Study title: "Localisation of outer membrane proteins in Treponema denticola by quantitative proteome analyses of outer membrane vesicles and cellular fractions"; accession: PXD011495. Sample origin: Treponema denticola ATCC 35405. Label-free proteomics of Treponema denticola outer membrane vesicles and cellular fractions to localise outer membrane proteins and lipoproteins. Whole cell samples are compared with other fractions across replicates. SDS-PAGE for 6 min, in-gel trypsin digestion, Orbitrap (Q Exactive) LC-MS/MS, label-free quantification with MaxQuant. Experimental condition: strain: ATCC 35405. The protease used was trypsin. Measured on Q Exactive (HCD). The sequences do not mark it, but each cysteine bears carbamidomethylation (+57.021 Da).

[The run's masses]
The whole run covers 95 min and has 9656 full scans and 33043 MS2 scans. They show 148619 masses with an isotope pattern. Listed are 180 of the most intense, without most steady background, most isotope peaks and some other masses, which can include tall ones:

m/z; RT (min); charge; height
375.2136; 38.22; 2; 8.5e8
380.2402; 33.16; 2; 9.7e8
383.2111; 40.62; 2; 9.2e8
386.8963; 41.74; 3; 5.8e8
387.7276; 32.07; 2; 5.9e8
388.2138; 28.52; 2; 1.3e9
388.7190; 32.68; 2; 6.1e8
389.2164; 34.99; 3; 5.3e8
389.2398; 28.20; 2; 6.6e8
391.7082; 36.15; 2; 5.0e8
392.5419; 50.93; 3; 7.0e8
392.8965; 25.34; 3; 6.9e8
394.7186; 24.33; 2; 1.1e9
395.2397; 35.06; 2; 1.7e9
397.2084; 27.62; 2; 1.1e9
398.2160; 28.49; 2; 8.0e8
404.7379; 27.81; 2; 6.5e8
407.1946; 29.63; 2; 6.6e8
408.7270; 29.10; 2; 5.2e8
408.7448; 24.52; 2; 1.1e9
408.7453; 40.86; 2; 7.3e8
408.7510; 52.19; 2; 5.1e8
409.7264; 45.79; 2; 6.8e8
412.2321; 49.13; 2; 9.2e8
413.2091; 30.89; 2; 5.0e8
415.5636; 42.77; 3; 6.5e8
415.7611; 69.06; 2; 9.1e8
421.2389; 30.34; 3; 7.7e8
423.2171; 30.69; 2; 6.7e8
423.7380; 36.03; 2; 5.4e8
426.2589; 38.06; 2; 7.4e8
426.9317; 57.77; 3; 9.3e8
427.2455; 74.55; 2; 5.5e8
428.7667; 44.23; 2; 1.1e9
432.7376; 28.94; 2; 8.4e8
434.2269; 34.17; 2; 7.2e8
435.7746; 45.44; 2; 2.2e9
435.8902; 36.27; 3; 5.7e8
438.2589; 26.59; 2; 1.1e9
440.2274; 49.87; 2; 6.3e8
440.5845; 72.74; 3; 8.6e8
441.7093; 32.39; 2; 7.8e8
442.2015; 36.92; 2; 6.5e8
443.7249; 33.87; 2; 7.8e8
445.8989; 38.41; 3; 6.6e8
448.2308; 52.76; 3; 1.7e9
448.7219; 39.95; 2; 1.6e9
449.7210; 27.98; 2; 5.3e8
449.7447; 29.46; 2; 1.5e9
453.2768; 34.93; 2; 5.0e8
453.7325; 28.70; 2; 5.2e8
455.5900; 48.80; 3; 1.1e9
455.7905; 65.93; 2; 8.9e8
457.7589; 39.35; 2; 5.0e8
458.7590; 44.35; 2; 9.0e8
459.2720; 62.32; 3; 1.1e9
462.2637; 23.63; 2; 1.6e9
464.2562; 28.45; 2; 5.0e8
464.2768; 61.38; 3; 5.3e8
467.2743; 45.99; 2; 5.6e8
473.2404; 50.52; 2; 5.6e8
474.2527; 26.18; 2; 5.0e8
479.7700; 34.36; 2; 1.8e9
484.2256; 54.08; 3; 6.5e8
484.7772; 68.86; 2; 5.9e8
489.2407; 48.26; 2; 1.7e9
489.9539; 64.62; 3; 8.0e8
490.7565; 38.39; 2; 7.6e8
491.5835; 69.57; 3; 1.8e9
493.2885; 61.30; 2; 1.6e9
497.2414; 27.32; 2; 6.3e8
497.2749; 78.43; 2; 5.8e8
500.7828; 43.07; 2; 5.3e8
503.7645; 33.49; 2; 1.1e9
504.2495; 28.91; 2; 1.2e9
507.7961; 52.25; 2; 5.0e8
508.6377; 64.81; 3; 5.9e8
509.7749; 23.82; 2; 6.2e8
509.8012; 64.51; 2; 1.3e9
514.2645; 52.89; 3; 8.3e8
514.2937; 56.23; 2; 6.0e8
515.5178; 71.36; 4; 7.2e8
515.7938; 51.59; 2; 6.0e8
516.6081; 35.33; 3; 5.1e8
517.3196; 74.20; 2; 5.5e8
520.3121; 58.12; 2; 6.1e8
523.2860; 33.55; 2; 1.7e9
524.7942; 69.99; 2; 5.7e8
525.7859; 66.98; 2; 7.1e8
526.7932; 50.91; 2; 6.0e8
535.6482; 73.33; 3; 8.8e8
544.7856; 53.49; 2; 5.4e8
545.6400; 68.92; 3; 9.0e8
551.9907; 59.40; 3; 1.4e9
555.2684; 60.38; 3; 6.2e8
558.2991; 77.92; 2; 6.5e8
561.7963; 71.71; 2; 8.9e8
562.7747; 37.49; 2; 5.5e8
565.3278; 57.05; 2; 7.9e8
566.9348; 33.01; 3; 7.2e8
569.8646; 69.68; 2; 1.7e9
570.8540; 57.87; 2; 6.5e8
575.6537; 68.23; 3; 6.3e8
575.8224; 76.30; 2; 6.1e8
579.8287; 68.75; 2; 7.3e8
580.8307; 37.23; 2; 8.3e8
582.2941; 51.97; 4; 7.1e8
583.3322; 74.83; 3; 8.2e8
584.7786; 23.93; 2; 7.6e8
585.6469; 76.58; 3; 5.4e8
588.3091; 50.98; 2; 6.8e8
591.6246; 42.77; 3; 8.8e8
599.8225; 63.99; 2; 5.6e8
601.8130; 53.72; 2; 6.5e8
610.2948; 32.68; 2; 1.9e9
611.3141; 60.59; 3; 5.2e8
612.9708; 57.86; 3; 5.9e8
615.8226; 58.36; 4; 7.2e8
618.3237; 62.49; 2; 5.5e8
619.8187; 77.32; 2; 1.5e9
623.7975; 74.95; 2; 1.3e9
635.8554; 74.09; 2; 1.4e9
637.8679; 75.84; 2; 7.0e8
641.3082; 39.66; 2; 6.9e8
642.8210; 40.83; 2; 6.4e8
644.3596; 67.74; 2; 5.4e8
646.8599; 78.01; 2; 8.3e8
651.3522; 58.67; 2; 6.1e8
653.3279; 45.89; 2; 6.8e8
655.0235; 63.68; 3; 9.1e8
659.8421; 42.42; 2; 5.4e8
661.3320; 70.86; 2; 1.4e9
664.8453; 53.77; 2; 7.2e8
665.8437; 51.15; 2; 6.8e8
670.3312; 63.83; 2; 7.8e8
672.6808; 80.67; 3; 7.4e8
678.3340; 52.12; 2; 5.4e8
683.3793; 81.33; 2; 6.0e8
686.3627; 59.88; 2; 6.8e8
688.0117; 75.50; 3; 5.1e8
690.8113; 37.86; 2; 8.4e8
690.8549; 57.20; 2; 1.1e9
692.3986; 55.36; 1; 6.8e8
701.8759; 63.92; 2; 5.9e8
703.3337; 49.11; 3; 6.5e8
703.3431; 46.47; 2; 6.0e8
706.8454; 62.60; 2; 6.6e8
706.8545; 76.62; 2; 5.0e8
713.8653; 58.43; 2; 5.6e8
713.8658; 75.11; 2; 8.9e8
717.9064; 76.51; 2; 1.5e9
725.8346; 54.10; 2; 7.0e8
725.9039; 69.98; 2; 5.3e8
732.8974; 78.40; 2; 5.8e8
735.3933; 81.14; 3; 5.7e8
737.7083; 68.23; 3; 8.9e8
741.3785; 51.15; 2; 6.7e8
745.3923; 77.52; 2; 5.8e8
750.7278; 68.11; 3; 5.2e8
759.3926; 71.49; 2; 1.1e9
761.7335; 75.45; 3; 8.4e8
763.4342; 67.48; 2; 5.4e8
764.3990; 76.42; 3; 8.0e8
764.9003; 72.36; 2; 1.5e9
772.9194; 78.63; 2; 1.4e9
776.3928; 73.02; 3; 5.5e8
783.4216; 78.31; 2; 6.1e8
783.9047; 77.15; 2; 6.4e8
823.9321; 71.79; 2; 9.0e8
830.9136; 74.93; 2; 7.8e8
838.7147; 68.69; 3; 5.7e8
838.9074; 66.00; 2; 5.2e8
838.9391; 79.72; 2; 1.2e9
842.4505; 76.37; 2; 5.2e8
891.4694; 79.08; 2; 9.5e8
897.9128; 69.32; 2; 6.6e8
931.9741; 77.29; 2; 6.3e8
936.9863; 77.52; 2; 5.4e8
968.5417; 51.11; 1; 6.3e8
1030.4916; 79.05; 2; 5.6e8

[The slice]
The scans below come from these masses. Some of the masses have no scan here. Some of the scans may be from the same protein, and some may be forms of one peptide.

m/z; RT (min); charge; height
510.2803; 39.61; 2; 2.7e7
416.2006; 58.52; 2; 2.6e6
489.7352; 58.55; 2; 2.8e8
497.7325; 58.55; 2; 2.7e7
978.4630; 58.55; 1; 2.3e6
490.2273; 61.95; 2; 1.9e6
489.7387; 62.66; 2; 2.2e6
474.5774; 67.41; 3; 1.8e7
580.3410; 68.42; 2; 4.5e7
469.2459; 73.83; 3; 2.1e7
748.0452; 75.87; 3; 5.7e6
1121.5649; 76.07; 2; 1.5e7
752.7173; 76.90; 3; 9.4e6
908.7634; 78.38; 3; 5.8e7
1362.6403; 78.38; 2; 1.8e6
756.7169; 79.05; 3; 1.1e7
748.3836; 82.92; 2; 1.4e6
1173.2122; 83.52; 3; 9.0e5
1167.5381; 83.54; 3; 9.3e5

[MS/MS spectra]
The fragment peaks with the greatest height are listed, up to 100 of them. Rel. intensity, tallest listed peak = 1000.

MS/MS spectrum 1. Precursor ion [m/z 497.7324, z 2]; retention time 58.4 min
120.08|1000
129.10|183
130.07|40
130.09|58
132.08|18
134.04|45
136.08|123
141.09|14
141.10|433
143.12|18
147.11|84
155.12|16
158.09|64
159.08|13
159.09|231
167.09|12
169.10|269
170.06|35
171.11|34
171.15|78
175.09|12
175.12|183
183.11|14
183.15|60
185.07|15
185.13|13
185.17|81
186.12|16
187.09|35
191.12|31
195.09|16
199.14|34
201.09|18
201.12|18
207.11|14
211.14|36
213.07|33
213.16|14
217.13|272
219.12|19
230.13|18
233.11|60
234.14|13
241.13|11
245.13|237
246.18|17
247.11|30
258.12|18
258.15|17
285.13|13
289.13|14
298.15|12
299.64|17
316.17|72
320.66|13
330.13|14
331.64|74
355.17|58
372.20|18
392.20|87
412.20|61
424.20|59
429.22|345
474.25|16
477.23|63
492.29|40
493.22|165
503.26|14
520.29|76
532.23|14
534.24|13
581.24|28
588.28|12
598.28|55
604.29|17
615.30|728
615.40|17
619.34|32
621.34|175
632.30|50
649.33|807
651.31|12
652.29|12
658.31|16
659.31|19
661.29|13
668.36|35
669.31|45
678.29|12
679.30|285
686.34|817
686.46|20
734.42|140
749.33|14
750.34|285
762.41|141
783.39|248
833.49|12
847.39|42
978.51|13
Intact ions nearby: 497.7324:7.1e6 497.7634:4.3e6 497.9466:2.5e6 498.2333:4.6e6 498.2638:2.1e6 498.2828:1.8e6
Best match: FPAWGNM(ox)R, 99%
Source protein: Oligopeptide/dipeptide ABC transporter, periplasmic peptide-binding protein, putative (TDE_0985, Q73P15)
What each peak is:
120.08 → Imm-F
158.09 → y1-NH3
159.09 → Imm-W
175.12 → y1
217.13 → a2
245.13 → b2
258.15 → y2-CH4SO
298.15 → b3-H2O
316.17 → b3
331.64 → y5-NH3²⁺
355.17 → internal-PAW
372.20 → y3-CH4SO
392.20 → y7-CH4SO²⁺
412.20 → internal-PAWG
424.20 → y7²⁺
429.22 → y4-CH4SO
493.22 → y4
615.30 → y5-CH4SO
679.30 → y5
686.34 → y6-CH4SO
750.34 → y6
783.39 → y7-CH4SO
847.39 → y7

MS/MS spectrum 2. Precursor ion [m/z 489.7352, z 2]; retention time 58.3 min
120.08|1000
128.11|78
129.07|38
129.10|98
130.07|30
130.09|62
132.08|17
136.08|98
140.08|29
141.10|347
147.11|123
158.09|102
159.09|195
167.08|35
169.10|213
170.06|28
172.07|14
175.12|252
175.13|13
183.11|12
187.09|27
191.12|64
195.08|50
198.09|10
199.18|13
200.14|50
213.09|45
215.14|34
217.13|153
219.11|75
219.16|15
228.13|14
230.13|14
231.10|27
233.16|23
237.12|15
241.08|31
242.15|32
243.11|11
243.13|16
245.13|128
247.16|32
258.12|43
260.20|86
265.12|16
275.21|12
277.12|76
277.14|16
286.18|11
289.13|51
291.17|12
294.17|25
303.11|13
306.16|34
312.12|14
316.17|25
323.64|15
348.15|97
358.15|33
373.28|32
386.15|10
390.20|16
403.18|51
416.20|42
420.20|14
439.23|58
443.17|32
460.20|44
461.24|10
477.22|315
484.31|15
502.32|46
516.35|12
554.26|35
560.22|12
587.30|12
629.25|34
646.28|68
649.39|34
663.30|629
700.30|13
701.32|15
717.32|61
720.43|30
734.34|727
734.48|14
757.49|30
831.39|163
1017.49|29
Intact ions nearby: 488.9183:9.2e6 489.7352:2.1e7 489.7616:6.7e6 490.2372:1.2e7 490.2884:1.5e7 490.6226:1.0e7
Against scan 1, this peptide measures about 15.99 Da lighter. The peaks in common include that scan's b2, b3 and y1. Shifted by that mass, divided by the ion's charge: scan 1's y4 to 477.22, y5 to 663.30, y6 to 734.34, y7 to 831.39, y7²⁺ to 416.20.
Best match: FPAWGNMR, 99%
Source protein: Oligopeptide/dipeptide ABC transporter, periplasmic peptide-binding protein, putative (TDE_0985, Q73P15)
What each peak is:
120.08 → Imm-F
141.10 → internal-PA-CO
158.09 → y1-NH3
159.09 → Imm-W
169.10 → internal-PA
172.07 → internal-GN
175.12 → y1
217.13 → a2
230.13 → internal-AW-CO
245.13 → b2
258.12 → internal-AW
289.13 → y2-NH3
303.11 → internal-GNM
306.16 → y2
316.17 → b3
323.64 → y5-NH3²⁺
358.15 → internal-WGN
403.18 → y3-NH3
416.20 → y7²⁺
420.20 → y3
460.20 → y4-NH3
477.22 → y4
646.28 → y5-NH3
663.30 → y5
734.34 → y6
831.39 → y7

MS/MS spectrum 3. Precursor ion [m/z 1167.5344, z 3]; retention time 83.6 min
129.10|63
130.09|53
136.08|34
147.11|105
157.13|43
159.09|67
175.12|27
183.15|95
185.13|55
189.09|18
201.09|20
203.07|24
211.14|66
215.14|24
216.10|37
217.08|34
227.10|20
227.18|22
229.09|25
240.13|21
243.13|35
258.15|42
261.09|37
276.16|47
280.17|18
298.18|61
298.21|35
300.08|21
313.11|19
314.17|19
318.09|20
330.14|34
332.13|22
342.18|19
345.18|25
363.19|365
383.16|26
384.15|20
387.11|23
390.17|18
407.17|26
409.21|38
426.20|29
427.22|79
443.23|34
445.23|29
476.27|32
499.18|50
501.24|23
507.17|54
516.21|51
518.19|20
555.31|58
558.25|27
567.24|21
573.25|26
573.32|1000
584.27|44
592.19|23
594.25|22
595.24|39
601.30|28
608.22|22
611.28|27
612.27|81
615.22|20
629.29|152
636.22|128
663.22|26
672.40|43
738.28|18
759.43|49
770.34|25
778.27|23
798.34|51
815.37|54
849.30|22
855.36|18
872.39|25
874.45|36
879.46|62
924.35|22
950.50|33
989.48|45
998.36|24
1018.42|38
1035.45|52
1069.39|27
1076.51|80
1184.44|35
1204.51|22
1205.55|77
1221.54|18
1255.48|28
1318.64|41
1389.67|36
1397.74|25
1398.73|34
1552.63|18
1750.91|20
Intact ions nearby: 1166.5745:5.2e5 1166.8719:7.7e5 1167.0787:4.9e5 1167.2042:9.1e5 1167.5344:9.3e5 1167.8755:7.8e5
Best match: ADTNNIWGYWSDEMEALLAIESDDSVPISEK isolated at M+2, 99%
Source protein: Oligopeptide/dipeptide ABC transporter, periplasmic peptide-binding protein, putative (TDE_0985, Q73P15)
What each peak is:
129.10 → y1-H2O
130.09 → y1-NH3
136.08 → Imm-Y
147.11 → y1
157.13 → internal-AL-CO
159.09 → Imm-W
183.15 → internal-PI-CO
185.13 → internal-AL
189.09 → internal-DT-CO
201.09 → internal-EA
203.07 → internal-SD
211.14 → internal-PI
215.14 → internal-IE-CO
216.10 → internal-TN
217.08 → internal-DT
227.18 → internal-LL
229.09 → internal-NN
243.13 → internal-IE
258.15 → y2-H2O
261.09 → internal-EM
276.16 → y2
280.17 → internal-PIS-H2O
298.18 → internal-PIS
298.21 → internal-ALL
300.08 → internal-SDD-H2O
314.17 → internal-EAL
318.09 → internal-SDD
330.14 → internal-TNN
332.13 → internal-MEA
342.18 → internal-NNI
345.18 → y3-H2O
363.19 → y3
384.15 → b4-H2O
407.17 → internal-WGY
427.22 → internal-PISE
443.23 → internal-TNNI
476.27 → y4
499.18 → b5-NH3
518.19 → internal-WSDE
555.31 → y5-H2O
573.32 → y5
601.30 → a6
611.28 → b6-H2O
612.27 → b6-NH3
629.29 → b6
672.40 → y6
759.43 → y7
798.34 → b7-NH3
815.37 → b7
855.36 → b8-NH3
872.39 → b8
874.45 → y8
989.48 → y9
1018.42 → b9-NH3
1035.45 → b9
1076.51 → y10
1204.51 → b10-NH3
1205.55 → y11
1221.54 → b10
1318.64 → y12
1389.67 → y13
1552.63 → b13

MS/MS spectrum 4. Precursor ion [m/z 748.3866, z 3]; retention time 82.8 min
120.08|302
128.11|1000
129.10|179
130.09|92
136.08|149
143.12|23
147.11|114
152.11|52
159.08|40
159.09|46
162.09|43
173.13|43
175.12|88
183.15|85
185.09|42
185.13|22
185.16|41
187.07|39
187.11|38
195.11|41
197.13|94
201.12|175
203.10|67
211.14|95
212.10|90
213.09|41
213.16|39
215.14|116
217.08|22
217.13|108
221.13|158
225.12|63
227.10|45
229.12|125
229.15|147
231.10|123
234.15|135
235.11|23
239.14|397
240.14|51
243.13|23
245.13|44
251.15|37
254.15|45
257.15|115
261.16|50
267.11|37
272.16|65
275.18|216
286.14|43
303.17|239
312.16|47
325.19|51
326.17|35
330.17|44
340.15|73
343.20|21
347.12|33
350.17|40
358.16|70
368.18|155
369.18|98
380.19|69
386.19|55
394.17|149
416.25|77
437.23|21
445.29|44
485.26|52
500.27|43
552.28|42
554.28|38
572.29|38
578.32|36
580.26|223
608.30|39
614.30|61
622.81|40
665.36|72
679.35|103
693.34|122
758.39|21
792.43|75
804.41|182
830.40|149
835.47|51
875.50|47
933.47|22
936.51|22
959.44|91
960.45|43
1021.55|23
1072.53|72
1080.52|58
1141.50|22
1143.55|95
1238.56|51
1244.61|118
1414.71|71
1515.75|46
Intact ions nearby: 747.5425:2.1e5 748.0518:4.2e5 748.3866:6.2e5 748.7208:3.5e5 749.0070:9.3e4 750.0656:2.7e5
Best match: LVHEEALVIPNYYTDFYR isolated at M+1, 30%
Source protein: Oligopeptide/dipeptide ABC transporter, periplasmic peptide-binding protein, putative (TDE_0985, Q73P15), if the peptide is right
What each peak is:
120.08 → Imm-F
136.08 → Imm-Y
175.12 → y1
185.16 → a2
213.16 → b2
243.13 → y3²⁺
485.26 → y3
608.30 → b5
679.35 → b6
792.43 → b7
1141.50 → y8
1238.56 → y9

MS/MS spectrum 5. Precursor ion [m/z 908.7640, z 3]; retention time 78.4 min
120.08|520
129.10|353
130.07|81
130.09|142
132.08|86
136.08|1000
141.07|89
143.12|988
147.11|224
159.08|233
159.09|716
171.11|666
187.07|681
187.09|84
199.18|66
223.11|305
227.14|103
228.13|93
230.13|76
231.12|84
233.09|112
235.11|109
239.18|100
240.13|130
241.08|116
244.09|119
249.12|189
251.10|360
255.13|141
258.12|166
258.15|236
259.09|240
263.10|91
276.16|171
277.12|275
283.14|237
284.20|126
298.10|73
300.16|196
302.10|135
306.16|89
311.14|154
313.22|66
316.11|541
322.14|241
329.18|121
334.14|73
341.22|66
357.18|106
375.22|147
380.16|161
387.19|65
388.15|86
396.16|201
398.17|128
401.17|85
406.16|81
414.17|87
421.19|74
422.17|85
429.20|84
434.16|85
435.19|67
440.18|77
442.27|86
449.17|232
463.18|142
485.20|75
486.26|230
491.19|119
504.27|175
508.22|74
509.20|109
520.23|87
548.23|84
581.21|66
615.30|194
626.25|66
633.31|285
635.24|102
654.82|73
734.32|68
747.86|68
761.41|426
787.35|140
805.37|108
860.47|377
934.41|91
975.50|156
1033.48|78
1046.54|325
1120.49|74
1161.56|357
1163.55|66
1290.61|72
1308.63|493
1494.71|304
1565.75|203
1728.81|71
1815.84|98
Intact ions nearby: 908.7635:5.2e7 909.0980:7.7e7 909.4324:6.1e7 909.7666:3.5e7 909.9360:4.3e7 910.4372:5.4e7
Best match: GLIGEEFYSYAWFDADVKEEVEK, 99%
Source protein: Oligopeptide/dipeptide ABC transporter, periplasmic peptide-binding protein, putative (TDE_0985, Q73P15)
What each peak is:
120.08 → Imm-F
129.10 → y1-H2O
130.09 → y1-NH3
136.08 → Imm-Y
143.12 → a2
147.11 → y1
159.08 → internal-GE-CO
159.09 → Imm-W
171.11 → b2
187.07 → internal-GE
223.11 → internal-YS-CO
230.13 → internal-AW-CO
233.09 → internal-YS-H2O
235.11 → internal-YA
249.12 → internal-EF-CO
251.10 → internal-YS
258.12 → internal-AW
258.15 → y2-H2O
263.10 → internal-FD
276.16 → y2
277.12 → internal-EF
283.14 → internal-FY-CO
284.20 → b3
298.10 → internal-GEE-H2O
300.16 → internal-IGE
302.10 → internal-DAD
311.14 → internal-FY
313.22 → a4
316.11 → internal-GEE
322.14 → internal-SYA
334.14 → internal-FDA
341.22 → b4
375.22 → y3
380.16 → internal-FYS-H2O
388.15 → internal-EEF-H2O
396.16 → internal-YSY-H2O
398.17 → internal-FYS
401.17 → internal-DADV
406.16 → internal-EEF
414.17 → internal-YSY
421.19 → internal-YAW
429.20 → internal-IGEE
449.17 → internal-FDAD
463.18 → internal-GEEF
485.20 → internal-YSYA
486.26 → y4-H2O
504.27 → y4
508.22 → internal-SYAW
615.30 → y5-H2O
633.31 → y5
654.82 → y11²⁺
747.86 → y12²⁺
761.41 → y6
860.47 → y7
975.50 → y8
1046.54 → y9
1161.56 → y10
1308.63 → y11
1494.71 → y12
1565.75 → y13
1728.81 → y14
1815.84 → y15

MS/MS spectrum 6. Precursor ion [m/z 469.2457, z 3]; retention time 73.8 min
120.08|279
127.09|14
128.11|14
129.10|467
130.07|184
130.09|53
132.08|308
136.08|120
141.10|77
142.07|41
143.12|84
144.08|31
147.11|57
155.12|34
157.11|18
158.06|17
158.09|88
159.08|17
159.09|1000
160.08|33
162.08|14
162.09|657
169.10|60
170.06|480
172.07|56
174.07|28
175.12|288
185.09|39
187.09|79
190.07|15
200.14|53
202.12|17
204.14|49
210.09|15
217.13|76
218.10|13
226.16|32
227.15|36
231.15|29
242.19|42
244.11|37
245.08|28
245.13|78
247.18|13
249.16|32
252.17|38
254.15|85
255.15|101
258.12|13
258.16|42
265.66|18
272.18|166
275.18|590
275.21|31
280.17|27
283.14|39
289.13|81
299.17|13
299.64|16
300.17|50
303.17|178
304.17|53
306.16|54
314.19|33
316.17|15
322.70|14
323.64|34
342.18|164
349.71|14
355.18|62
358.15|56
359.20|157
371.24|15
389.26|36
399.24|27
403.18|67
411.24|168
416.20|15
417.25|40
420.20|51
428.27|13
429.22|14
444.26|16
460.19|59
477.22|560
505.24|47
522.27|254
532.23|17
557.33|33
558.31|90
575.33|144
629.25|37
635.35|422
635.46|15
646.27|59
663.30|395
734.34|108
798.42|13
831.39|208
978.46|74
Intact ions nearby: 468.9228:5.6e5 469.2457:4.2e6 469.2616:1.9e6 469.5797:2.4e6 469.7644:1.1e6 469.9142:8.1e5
Against scan 2, the neutral mass is about 427.26 Da heavier. Recurring here: that scan's y1, y2, y3, y4, y5, y6, y7 and y7²⁺.
Best match: WIKFPAWGNMR, 99%
Source protein: Oligopeptide/dipeptide ABC transporter, periplasmic peptide-binding protein, putative (TDE_0985, Q73P15)
What each peak is:
120.08 → Imm-F
157.11 → y1-H2O
158.09 → y1-NH3
159.09 → Imm-W
175.12 → y1
272.18 → a2
289.13 → y2-NH3
300.17 → b2
306.16 → y2
316.17 → internal-FPA
323.64 → y5-NH3²⁺
355.18 → internal-PAW
358.15 → internal-WGN
389.26 → internal-IKF
403.18 → y3-NH3
411.24 → b3-NH3
416.20 → y7²⁺
420.20 → y3
428.27 → b3
444.26 → internal-KFPA
460.19 → y4-NH3
477.22 → y4
558.31 → b4-NH3
575.33 → b4
646.27 → y5-NH3
663.30 → y5
734.34 → y6
831.39 → y7
978.46 → y8

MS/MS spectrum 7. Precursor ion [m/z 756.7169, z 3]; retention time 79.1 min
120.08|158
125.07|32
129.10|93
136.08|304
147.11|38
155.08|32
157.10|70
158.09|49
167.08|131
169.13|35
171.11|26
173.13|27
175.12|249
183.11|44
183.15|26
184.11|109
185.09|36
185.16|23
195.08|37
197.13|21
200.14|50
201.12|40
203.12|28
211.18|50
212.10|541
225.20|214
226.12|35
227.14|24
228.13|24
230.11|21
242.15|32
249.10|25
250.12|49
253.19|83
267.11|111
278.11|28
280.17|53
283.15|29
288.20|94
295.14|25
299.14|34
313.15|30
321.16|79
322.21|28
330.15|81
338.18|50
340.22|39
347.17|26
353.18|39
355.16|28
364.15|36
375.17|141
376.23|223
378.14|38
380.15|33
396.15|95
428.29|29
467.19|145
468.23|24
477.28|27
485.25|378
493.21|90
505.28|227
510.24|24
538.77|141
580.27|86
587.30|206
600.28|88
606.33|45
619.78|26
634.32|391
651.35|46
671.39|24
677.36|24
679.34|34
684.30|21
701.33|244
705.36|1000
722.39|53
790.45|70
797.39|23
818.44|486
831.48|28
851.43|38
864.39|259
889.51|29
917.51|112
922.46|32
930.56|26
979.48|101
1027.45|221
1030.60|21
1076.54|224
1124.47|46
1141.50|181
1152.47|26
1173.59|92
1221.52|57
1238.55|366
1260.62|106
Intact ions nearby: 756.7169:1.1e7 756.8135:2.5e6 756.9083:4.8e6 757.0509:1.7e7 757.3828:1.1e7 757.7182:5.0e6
Best match: (+26)-LVHEEALVIPNYYTDFYR, 90%
Source protein: Oligopeptide/dipeptide ABC transporter, periplasmic peptide-binding protein, putative (TDE_0985, Q73P15)
What each peak is:
120.08 → Imm-F
136.08 → Imm-Y
158.09 → y1-NH3
175.12 → y1
184.11 → internal-PN-CO
211.18 → a2
212.10 → internal-PN
249.10 → internal-HE-H2O
250.12 → internal-NY-CO
267.11 → internal-HE
278.11 → internal-NY
321.16 → y2-NH3
338.18 → y2
353.18 → b6²⁺
364.15 → internal-TDF
375.17 → internal-PNY
376.23 → b3
378.14 → internal-HEE-H2O
380.15 → internal-YTD
396.15 → internal-HEE
467.19 → internal-HEEA
468.23 → y3-NH3
477.28 → a4
485.25 → y3
505.28 → b4
600.28 → y4
606.33 → a5
619.78 → y9²⁺
634.32 → b5
677.36 → a6
684.30 → y5-NH3
701.33 → y5
705.36 → b6
790.45 → a7
818.44 → b7
864.39 → y6
889.51 → a8
917.51 → b8
1027.45 → y7
1030.60 → b9
1124.47 → y8-NH3
1141.50 → y8
1221.52 → y9-NH3
1238.55 → y9

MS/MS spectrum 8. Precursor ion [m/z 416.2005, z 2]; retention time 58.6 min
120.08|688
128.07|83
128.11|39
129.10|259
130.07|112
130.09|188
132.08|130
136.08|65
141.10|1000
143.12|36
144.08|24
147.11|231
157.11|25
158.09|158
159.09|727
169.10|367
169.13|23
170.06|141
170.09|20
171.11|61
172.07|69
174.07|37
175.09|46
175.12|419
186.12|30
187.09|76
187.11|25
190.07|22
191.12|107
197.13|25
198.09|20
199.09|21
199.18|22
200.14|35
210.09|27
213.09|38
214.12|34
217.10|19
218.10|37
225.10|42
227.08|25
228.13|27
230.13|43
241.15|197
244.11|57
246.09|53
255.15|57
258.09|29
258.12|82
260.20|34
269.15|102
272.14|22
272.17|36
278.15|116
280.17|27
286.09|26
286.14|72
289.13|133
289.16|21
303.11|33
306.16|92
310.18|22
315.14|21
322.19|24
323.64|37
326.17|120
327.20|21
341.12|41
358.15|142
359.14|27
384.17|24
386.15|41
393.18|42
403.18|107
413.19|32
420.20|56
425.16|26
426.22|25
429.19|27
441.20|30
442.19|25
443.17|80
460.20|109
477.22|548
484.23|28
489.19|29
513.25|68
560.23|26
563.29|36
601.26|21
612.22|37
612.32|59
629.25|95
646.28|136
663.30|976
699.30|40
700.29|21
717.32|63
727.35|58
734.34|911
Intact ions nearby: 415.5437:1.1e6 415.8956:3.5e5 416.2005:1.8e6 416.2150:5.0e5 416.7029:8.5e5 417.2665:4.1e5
Against scan 2, this peptide measures about 147.07 Da lighter. The two peak together, so the shorter may have broken off the longer in the ion source. Recurring here: that scan's y1, y2, y3, y4, y5 and y6. Shifted by that mass: that scan's b3 to 169.10 (b2 here).
Best match: PAWGNMR, 99%
Source protein: Oligopeptide/dipeptide ABC transporter, periplasmic peptide-binding protein, putative (TDE_0985, Q73P15)
What each peak is:
141.10 → a2
157.11 → y1-H2O
158.09 → y1-NH3
159.09 → Imm-W
169.10 → b2
172.07 → internal-GN
175.12 → y1
218.10 → internal-NM-CO
230.13 → internal-AW-CO
244.11 → internal-WG
246.09 → internal-NM
258.12 → internal-AW
289.13 → y2-NH3
303.11 → internal-GNM
306.16 → y2
315.14 → internal-AWG
323.64 → y5-NH3²⁺
358.15 → internal-WGN
403.18 → y3-NH3
420.20 → y3
429.19 → internal-AWGN
460.20 → y4-NH3
477.22 → y4
489.19 → internal-WGNM
646.28 → y5-NH3
663.30 → y5
717.32 → y6-NH3
734.34 → y6

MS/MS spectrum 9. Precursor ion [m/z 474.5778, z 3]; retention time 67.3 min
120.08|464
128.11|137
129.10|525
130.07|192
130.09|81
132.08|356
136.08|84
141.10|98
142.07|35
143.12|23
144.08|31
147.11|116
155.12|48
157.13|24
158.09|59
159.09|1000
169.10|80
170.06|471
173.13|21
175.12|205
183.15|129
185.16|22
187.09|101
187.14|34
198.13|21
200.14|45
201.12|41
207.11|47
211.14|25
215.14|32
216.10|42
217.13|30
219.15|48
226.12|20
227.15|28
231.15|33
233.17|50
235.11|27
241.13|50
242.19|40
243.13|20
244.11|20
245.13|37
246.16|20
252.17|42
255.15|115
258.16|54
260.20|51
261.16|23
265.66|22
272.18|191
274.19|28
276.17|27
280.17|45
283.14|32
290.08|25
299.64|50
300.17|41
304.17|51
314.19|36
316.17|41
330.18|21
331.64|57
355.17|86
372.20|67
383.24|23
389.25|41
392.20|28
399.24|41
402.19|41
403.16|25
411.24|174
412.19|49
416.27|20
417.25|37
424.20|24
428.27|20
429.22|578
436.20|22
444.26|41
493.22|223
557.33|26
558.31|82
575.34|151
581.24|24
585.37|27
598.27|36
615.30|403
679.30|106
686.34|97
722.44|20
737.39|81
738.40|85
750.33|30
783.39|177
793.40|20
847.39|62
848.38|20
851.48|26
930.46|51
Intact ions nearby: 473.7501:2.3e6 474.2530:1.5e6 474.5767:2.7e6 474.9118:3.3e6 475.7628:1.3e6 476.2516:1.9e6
Compared with scan 6, the neutral mass is about 16.00 Da heavier. The peaks in common include that scan's b2, b3, b4 and y1. Moved by the same mass: that scan's y3 to 436.20, y4 to 493.22, y5 to 679.30, y6 to 750.33, y7 to 847.39.
Best match: WIKFPAWGNM(ox)R, 99%
Source protein: Oligopeptide/dipeptide ABC transporter, periplasmic peptide-binding protein, putative (TDE_0985, Q73P15)
What each peak is:
120.08 → Imm-F
158.09 → y1-NH3
159.09 → Imm-W
175.12 → y1
258.16 → y2-CH4SO
272.18 → a2
300.17 → b2
316.17 → internal-FPA
331.64 → y5-NH3²⁺
355.17 → internal-PAW
372.20 → y3-CH4SO
389.25 → internal-IKF
392.20 → y7-CH4SO²⁺
411.24 → b3-NH3
424.20 → y7²⁺
428.27 → b3
429.22 → y4-CH4SO
436.20 → y3
444.26 → internal-KFPA
493.22 → y4
558.31 → b4-NH3
575.34 → b4
615.30 → b10-H2O²⁺
679.30 → y5
686.34 → y6-CH4SO
750.33 → y6
783.39 → y7-CH4SO
847.39 → y7
930.46 → y8-CH4SO

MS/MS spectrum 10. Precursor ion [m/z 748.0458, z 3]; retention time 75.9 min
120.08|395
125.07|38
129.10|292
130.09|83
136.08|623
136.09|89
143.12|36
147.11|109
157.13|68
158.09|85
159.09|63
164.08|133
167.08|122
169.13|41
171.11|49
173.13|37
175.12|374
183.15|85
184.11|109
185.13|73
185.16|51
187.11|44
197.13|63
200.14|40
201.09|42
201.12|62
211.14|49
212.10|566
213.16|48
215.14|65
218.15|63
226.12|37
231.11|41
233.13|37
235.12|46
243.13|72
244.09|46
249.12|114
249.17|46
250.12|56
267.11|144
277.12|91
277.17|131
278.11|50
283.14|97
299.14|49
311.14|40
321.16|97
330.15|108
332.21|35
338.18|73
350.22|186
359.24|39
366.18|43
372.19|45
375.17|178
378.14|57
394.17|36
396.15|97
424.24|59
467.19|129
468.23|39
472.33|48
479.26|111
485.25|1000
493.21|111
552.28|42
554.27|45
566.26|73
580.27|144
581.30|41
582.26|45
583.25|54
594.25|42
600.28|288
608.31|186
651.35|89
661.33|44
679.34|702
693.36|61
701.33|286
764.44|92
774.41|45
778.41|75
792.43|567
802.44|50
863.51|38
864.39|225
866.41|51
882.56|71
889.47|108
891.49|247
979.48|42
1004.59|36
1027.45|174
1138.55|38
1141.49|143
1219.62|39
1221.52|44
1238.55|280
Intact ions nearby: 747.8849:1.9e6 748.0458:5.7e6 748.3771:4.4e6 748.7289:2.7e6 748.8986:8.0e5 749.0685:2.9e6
Against scan 7, the neutral mass is about 26.01 Da lighter. Recurring here: scan 7's y2, y3, y4, y5, y6, y7, y8 and y9. Moved by the same mass: that scan's b3 to 350.22, b4 to 479.26, b5 to 608.31, b6 to 679.34, b7 to 792.43.
Best match: LVHEEALVIPNYYTDFYR, 99%
Source protein: Oligopeptide/dipeptide ABC transporter, periplasmic peptide-binding protein, putative (TDE_0985, Q73P15)
What each peak is:
120.08 → Imm-F
136.08 → Imm-Y
157.13 → internal-AL-CO
158.09 → y1-NH3
175.12 → y1
183.15 → internal-IP-CO
184.11 → internal-PN-CO
185.13 → internal-AL
185.16 → a2
201.09 → internal-EA
211.14 → internal-IP
212.10 → internal-PN
213.16 → b2
250.12 → internal-NY-CO
267.11 → internal-HE
278.11 → internal-NY
283.14 → internal-FY-CO
311.14 → internal-FY
321.16 → y2-NH3
332.21 → b3-H2O
338.18 → y2
350.22 → b3
366.18 → internal-VHE
375.17 → internal-PNY
378.14 → internal-HEE-H2O
396.15 → internal-HEE
467.19 → internal-HEEA
479.26 → b4
485.25 → y3
582.26 → y4-H2O
583.25 → y4-NH3
600.28 → y4
608.31 → b5
651.35 → a6
661.33 → b6-H2O
679.34 → b6
701.33 → y5
774.41 → b7-H2O
792.43 → b7
864.39 → y6
891.49 → b8
1027.45 → y7
1141.49 → y8
1221.52 → y9-NH3
1238.55 → y9

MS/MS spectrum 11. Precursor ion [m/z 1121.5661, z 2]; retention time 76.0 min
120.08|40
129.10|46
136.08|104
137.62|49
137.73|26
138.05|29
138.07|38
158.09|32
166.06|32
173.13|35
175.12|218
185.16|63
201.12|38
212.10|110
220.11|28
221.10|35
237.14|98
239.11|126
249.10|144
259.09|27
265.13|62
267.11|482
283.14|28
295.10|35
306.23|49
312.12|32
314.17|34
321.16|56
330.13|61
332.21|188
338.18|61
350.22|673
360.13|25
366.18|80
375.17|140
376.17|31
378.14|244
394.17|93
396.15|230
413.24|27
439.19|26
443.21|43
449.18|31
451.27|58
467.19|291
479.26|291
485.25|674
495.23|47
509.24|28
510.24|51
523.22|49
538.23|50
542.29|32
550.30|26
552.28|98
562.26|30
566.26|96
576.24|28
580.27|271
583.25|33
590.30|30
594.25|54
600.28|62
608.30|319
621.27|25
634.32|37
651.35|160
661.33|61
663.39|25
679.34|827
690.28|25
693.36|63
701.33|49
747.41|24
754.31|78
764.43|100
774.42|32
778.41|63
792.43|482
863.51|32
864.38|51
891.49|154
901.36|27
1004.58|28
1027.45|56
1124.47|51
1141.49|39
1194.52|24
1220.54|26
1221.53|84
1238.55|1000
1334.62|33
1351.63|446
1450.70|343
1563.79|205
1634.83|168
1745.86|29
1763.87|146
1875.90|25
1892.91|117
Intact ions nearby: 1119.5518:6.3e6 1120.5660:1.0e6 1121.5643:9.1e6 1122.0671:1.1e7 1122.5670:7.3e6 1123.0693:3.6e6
Same neutral mass as scan 10, in a different charge state and at about the same time. Shared peaks include scan 10's y1, y2, y3, y4, y5, y7, y8 and y9.
Best match: LVHEEALVIPNYYTDFYR, 99%
Source protein: Oligopeptide/dipeptide ABC transporter, periplasmic peptide-binding protein, putative (TDE_0985, Q73P15)
What each peak is:
120.08 → Imm-F
136.08 → Imm-Y
158.09 → y1-NH3
175.12 → y1
185.16 → a2
212.10 → internal-PN
237.14 → internal-VH
239.11 → internal-HE-CO
249.10 → internal-HE-H2O
259.09 → internal-EE
267.11 → internal-HE
312.12 → internal-EEA-H2O
314.17 → internal-EAL
321.16 → y2-NH3
330.13 → internal-EEA
332.21 → b3-H2O
338.18 → y2
350.22 → b3
366.18 → internal-VHE
375.17 → internal-PNY
378.14 → internal-HEE-H2O
396.15 → internal-HEE
413.24 → internal-EALV
443.21 → internal-EEAL
467.19 → internal-HEEA
479.26 → b4
485.25 → y3
538.23 → internal-PNYY
583.25 → y4-NH3
590.30 → b5-H2O
600.28 → y4
608.30 → b5
651.35 → a6
661.33 → b6-H2O
679.34 → b6
701.33 → y5
754.31 → internal-PNYYTD
764.43 → a7
774.42 → b7-H2O
792.43 → b7
863.51 → a8
891.49 → b8
1004.58 → b9
1027.45 → y7
1124.47 → y8-NH3
1141.49 → y8
1220.54 → y9-H2O
1221.53 → y9-NH3
1238.55 → y9
1334.62 → y10-NH3
1351.63 → y10
1450.70 → y11
1563.79 → y12
1634.83 → y13
1745.86 → y14-H2O
1763.87 → y14
1875.90 → y15-NH3
1892.91 → y15

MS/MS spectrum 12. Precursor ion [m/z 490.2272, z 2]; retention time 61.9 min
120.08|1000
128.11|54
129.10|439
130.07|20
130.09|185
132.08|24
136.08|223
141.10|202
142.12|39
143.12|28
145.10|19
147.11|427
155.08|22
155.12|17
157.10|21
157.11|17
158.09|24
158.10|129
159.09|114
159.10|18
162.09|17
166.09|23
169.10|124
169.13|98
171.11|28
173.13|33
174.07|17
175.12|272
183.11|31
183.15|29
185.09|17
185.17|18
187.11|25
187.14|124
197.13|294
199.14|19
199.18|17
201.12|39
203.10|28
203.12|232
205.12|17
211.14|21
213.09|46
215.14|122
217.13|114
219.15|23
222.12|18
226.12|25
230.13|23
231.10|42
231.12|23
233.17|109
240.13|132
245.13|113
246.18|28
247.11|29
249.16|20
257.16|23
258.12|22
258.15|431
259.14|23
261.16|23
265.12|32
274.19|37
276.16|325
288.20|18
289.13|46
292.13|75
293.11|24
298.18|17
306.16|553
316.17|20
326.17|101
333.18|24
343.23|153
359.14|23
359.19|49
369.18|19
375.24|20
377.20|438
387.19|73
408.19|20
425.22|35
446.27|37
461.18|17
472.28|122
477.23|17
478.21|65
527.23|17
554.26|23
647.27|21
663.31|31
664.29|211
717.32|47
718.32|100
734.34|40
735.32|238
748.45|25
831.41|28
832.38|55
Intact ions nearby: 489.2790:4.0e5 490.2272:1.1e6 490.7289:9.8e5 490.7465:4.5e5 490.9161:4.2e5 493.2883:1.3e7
Against scan 2, the neutral mass is about 0.98 Da heavier. The peaks in common include that scan's b2, b3, y1 and y2. Moved by the same mass: scan 2's y4 to 478.21, y5 to 664.29, y6 to 735.32, y7 to 832.38.
Best match: FPAWGN(deam)MR, 99%
Source protein: Oligopeptide/dipeptide ABC transporter, periplasmic peptide-binding protein, putative (TDE_0985, Q73P15)
What each peak is:
120.08 → Imm-F
157.11 → y1-H2O
158.09 → y1-NH3
159.09 → Imm-W
175.12 → y1
217.13 → a2
231.10 → y4-NH3²⁺
245.13 → b2
289.13 → y2-NH3
306.16 → y2
316.17 → b3
359.14 → internal-WGN(deam)
461.18 → y4-NH3
478.21 → y4
527.23 → internal-PAWGN(deam)
647.27 → y5-NH3
664.29 → y5
735.32 → y6
832.38 → y7

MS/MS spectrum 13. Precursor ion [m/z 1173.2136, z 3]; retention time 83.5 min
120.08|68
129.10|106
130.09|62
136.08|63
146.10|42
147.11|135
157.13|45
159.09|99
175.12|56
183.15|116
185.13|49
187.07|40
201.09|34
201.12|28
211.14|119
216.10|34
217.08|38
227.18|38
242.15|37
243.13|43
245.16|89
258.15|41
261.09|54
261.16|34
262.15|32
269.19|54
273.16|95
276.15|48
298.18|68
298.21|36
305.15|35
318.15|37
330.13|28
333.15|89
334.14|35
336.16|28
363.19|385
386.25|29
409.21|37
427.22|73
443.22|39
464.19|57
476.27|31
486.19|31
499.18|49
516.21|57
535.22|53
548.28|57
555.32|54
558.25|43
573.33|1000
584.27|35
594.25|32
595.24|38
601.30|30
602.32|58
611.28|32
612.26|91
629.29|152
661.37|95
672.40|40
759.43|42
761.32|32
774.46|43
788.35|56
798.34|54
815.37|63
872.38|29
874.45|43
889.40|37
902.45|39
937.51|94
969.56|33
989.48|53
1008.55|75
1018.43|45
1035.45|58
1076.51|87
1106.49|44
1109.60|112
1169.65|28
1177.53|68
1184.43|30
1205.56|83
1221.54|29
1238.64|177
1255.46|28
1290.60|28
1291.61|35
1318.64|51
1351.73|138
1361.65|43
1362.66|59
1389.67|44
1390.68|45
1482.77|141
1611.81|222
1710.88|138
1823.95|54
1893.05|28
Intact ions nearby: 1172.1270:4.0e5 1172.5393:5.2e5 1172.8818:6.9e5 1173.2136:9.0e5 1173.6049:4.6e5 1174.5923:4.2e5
Best match: ADTNNIWGYWSDEM(ox)EALLAIESDDSVPISEK isolated at M+3, 75% / ADTNNIWGYW(ox)SDEMEALLAIESDDSVPISEK isolated at M+3, 10%
Positional isomers that this scan does not fully resolve.
Source protein: Oligopeptide/dipeptide ABC transporter, periplasmic peptide-binding protein, putative (TDE_0985, Q73P15)
What each peak is (top candidate):
129.10 → y1-H2O
130.09 → y1-NH3
136.08 → Imm-Y
147.11 → y1
157.13 → internal-AL-CO
159.09 → Imm-W
183.15 → internal-PI-CO
185.13 → internal-AL
187.07 → b2
201.09 → internal-EA
201.12 → internal-IS
211.14 → internal-PI
216.10 → internal-TN
217.08 → internal-DT
227.18 → internal-LL
243.13 → internal-IE
258.15 → y2-H2O
276.15 → y2
298.18 → internal-PIS
298.21 → internal-ALL
363.19 → y3
427.22 → internal-PISE
443.22 → internal-TNNI
476.27 → y4
499.18 → b5-NH3
516.21 → b5
555.32 → y5-H2O
573.33 → y5
601.30 → a6
611.28 → b6-H2O
612.26 → b6-NH3
629.29 → b6
672.40 → y6
759.43 → y7
798.34 → b7-NH3
815.37 → b7
872.38 → b8
874.45 → y8
989.48 → y9
1018.43 → b9-NH3
1035.45 → b9
1076.51 → y10
1205.56 → y11
1221.54 → b10
1318.64 → y12
1389.67 → y13
1390.68 → y13 M+1

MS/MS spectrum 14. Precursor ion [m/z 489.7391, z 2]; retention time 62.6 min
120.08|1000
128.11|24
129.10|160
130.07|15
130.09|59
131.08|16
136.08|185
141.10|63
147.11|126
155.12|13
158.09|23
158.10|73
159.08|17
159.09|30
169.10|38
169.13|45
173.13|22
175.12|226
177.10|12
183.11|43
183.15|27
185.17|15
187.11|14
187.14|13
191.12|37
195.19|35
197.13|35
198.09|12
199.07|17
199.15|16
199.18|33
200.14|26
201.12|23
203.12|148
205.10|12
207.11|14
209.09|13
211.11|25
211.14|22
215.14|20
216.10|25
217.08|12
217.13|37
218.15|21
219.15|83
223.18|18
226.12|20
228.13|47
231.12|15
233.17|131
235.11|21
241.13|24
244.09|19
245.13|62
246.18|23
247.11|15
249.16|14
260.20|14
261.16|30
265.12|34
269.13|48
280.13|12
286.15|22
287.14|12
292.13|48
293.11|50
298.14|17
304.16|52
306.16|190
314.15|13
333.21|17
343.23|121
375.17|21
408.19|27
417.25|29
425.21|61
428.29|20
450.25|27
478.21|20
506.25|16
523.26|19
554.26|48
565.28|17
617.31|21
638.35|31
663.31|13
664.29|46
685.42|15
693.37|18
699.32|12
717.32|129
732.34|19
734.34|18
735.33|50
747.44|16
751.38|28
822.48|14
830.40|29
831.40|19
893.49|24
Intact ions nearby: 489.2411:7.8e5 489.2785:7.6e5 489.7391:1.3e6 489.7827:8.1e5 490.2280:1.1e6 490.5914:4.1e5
The same precursor as scan 2, but 4 min later. Recurring here: that scan's b2, y1, y2, y5, y6 and y7.
Best match: FPAWGNMR, 60% / FLYEYSR isolated at M+1, 20%
Different peptides fit this precursor.
Source protein: Oligopeptide/dipeptide ABC transporter, periplasmic peptide-binding protein, putative (TDE_0985, Q73P15), if the peptide is right
What each peak is (top candidate):
120.08 → Imm-F
158.09 → y1-NH3
159.09 → Imm-W
175.12 → y1
217.13 → a2
245.13 → b2
306.16 → y2
663.31 → y5
717.32 → y6-NH3
734.34 → y6
831.40 → y7
Probably co-isolated: AFNELSLKDFQR (3+, m/z 489.92): y3 450.25, y4 565.28, y5 693.37, y7 893.49

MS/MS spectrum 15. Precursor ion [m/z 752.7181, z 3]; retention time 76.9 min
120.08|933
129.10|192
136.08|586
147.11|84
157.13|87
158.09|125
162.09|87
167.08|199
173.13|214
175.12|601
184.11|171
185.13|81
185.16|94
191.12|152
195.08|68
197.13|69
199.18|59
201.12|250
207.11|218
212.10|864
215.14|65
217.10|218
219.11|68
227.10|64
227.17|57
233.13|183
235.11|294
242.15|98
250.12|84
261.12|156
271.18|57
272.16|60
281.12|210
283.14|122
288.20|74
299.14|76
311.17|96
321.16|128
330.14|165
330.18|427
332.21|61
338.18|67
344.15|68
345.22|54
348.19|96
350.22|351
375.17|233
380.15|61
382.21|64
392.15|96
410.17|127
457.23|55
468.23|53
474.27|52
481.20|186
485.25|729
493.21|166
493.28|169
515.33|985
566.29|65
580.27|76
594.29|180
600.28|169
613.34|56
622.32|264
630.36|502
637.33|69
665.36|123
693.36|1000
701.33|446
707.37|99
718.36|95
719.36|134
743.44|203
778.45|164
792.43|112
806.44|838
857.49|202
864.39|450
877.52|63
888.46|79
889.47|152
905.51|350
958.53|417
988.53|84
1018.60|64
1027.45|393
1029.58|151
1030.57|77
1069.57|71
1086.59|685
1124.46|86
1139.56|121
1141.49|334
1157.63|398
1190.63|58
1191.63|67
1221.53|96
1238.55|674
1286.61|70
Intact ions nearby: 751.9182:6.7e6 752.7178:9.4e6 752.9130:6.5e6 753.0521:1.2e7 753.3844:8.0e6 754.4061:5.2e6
Compared with scan 11, this peptide measures about 14.01 Da heavier. Recurring here: that scan's y1, y2, y3, y4, y5, y7, y8 and y9. Moved by the same mass: that scan's b4 to 493.28, b5 to 622.32, b6 to 693.36, b7 to 806.44, b8 to 905.51.
Best match: LVHE(me)EALVIPNYYTDFYR, 85%
Source protein: Oligopeptide/dipeptide ABC transporter, periplasmic peptide-binding protein, putative (TDE_0985, Q73P15)
What each peak is:
120.08 → Imm-F
136.08 → Imm-Y
157.13 → internal-AL-CO
158.09 → y1-NH3
175.12 → y1
184.11 → internal-PN-CO
185.13 → internal-AL
185.16 → a2
212.10 → internal-PN
281.12 → internal-HE(me)
321.16 → y2-NH3
332.21 → b3-H2O
338.18 → y2
344.15 → internal-E(me)EA
350.22 → b3
375.17 → internal-PNY
380.15 → internal-YTD
392.15 → internal-HE(me)E-H2O
410.17 → internal-HE(me)E
468.23 → y3-NH3
481.20 → internal-HE(me)EA
485.25 → y3
493.28 → b4
600.28 → y4
622.32 → b5
665.36 → a6
693.36 → b6
701.33 → y5
778.45 → a7
806.44 → b7
864.39 → y6
877.52 → a8
905.51 → b8
1018.60 → b9
1027.45 → y7
1141.49 → y8
1221.53 → y9-NH3
1238.55 → y9

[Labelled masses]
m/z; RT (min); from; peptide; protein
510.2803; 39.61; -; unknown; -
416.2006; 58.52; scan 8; PAWGNMR; Oligopeptide/dipeptide ABC transporter, periplasmic peptide-binding protein, putative (Q73P15)
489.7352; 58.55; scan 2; FPAWGNMR; Oligopeptide/dipeptide ABC transporter, periplasmic peptide-binding protein, putative (Q73P15)
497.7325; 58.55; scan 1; FPAWGNM(ox)R; Oligopeptide/dipeptide ABC transporter, periplasmic peptide-binding protein, putative (Q73P15)
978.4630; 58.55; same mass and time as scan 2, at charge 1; FPAWGNMR; Oligopeptide/dipeptide ABC transporter, periplasmic peptide-binding protein, putative (Q73P15)
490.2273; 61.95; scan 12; FPAWGN(deam)MR; Oligopeptide/dipeptide ABC transporter, periplasmic peptide-binding protein, putative (Q73P15)
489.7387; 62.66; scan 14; FPAWGNMR (uncertain); Oligopeptide/dipeptide ABC transporter, periplasmic peptide-binding protein, putative (Q73P15), if the peptide is right
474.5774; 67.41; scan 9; WIKFPAWGNM(ox)R; Oligopeptide/dipeptide ABC transporter, periplasmic peptide-binding protein, putative (Q73P15)
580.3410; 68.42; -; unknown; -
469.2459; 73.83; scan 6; WIKFPAWGNMR; Oligopeptide/dipeptide ABC transporter, periplasmic peptide-binding protein, putative (Q73P15)
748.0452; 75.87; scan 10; LVHEEALVIPNYYTDFYR; Oligopeptide/dipeptide ABC transporter, periplasmic peptide-binding protein, putative (Q73P15)
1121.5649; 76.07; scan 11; LVHEEALVIPNYYTDFYR; Oligopeptide/dipeptide ABC transporter, periplasmic peptide-binding protein, putative (Q73P15)
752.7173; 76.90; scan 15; LVHE(me)EALVIPNYYTDFYR; Oligopeptide/dipeptide ABC transporter, periplasmic peptide-binding protein, putative (Q73P15)
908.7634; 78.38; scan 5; GLIGEEFYSYAWFDADVKEEVEK; Oligopeptide/dipeptide ABC transporter, periplasmic peptide-binding protein, putative (Q73P15)
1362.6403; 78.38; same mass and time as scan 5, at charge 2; GLIGEEFYSYAWFDADVKEEVEK; Oligopeptide/dipeptide ABC transporter, periplasmic peptide-binding protein, putative (Q73P15)
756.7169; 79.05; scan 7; (+26)-LVHEEALVIPNYYTDFYR; Oligopeptide/dipeptide ABC transporter, periplasmic peptide-binding protein, putative (Q73P15)
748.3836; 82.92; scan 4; LVHEEALVIPNYYTDFYR isolated at M+1 (only a guess); Oligopeptide/dipeptide ABC transporter, periplasmic peptide-binding protein, putative (Q73P15), if the peptide is right
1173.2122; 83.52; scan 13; ADTNNIWGYWSDEM(ox)EALLAIESDDSVPISEK isolated at M+3 (site uncertain); Oligopeptide/dipeptide ABC transporter, periplasmic peptide-binding protein, putative (Q73P15)
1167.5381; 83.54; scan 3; ADTNNIWGYWSDEMEALLAIESDDSVPISEK isolated at M+2; Oligopeptide/dipeptide ABC transporter, periplasmic peptide-binding protein, putative (Q73P15)

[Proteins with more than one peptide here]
- Scans 1, 2, 3, 5, 6, 7, 8, 9, 10, 11, 12, 13 and 15: 6 peptides of Oligopeptide/dipeptide ABC transporter, periplasmic peptide-binding protein, putative (TDE_0985, Q73P15). These scans cover residues 525-555, 565-582, 588-598 and 602-624 of its 645 residues. Scans 4 and 14 may belong here too.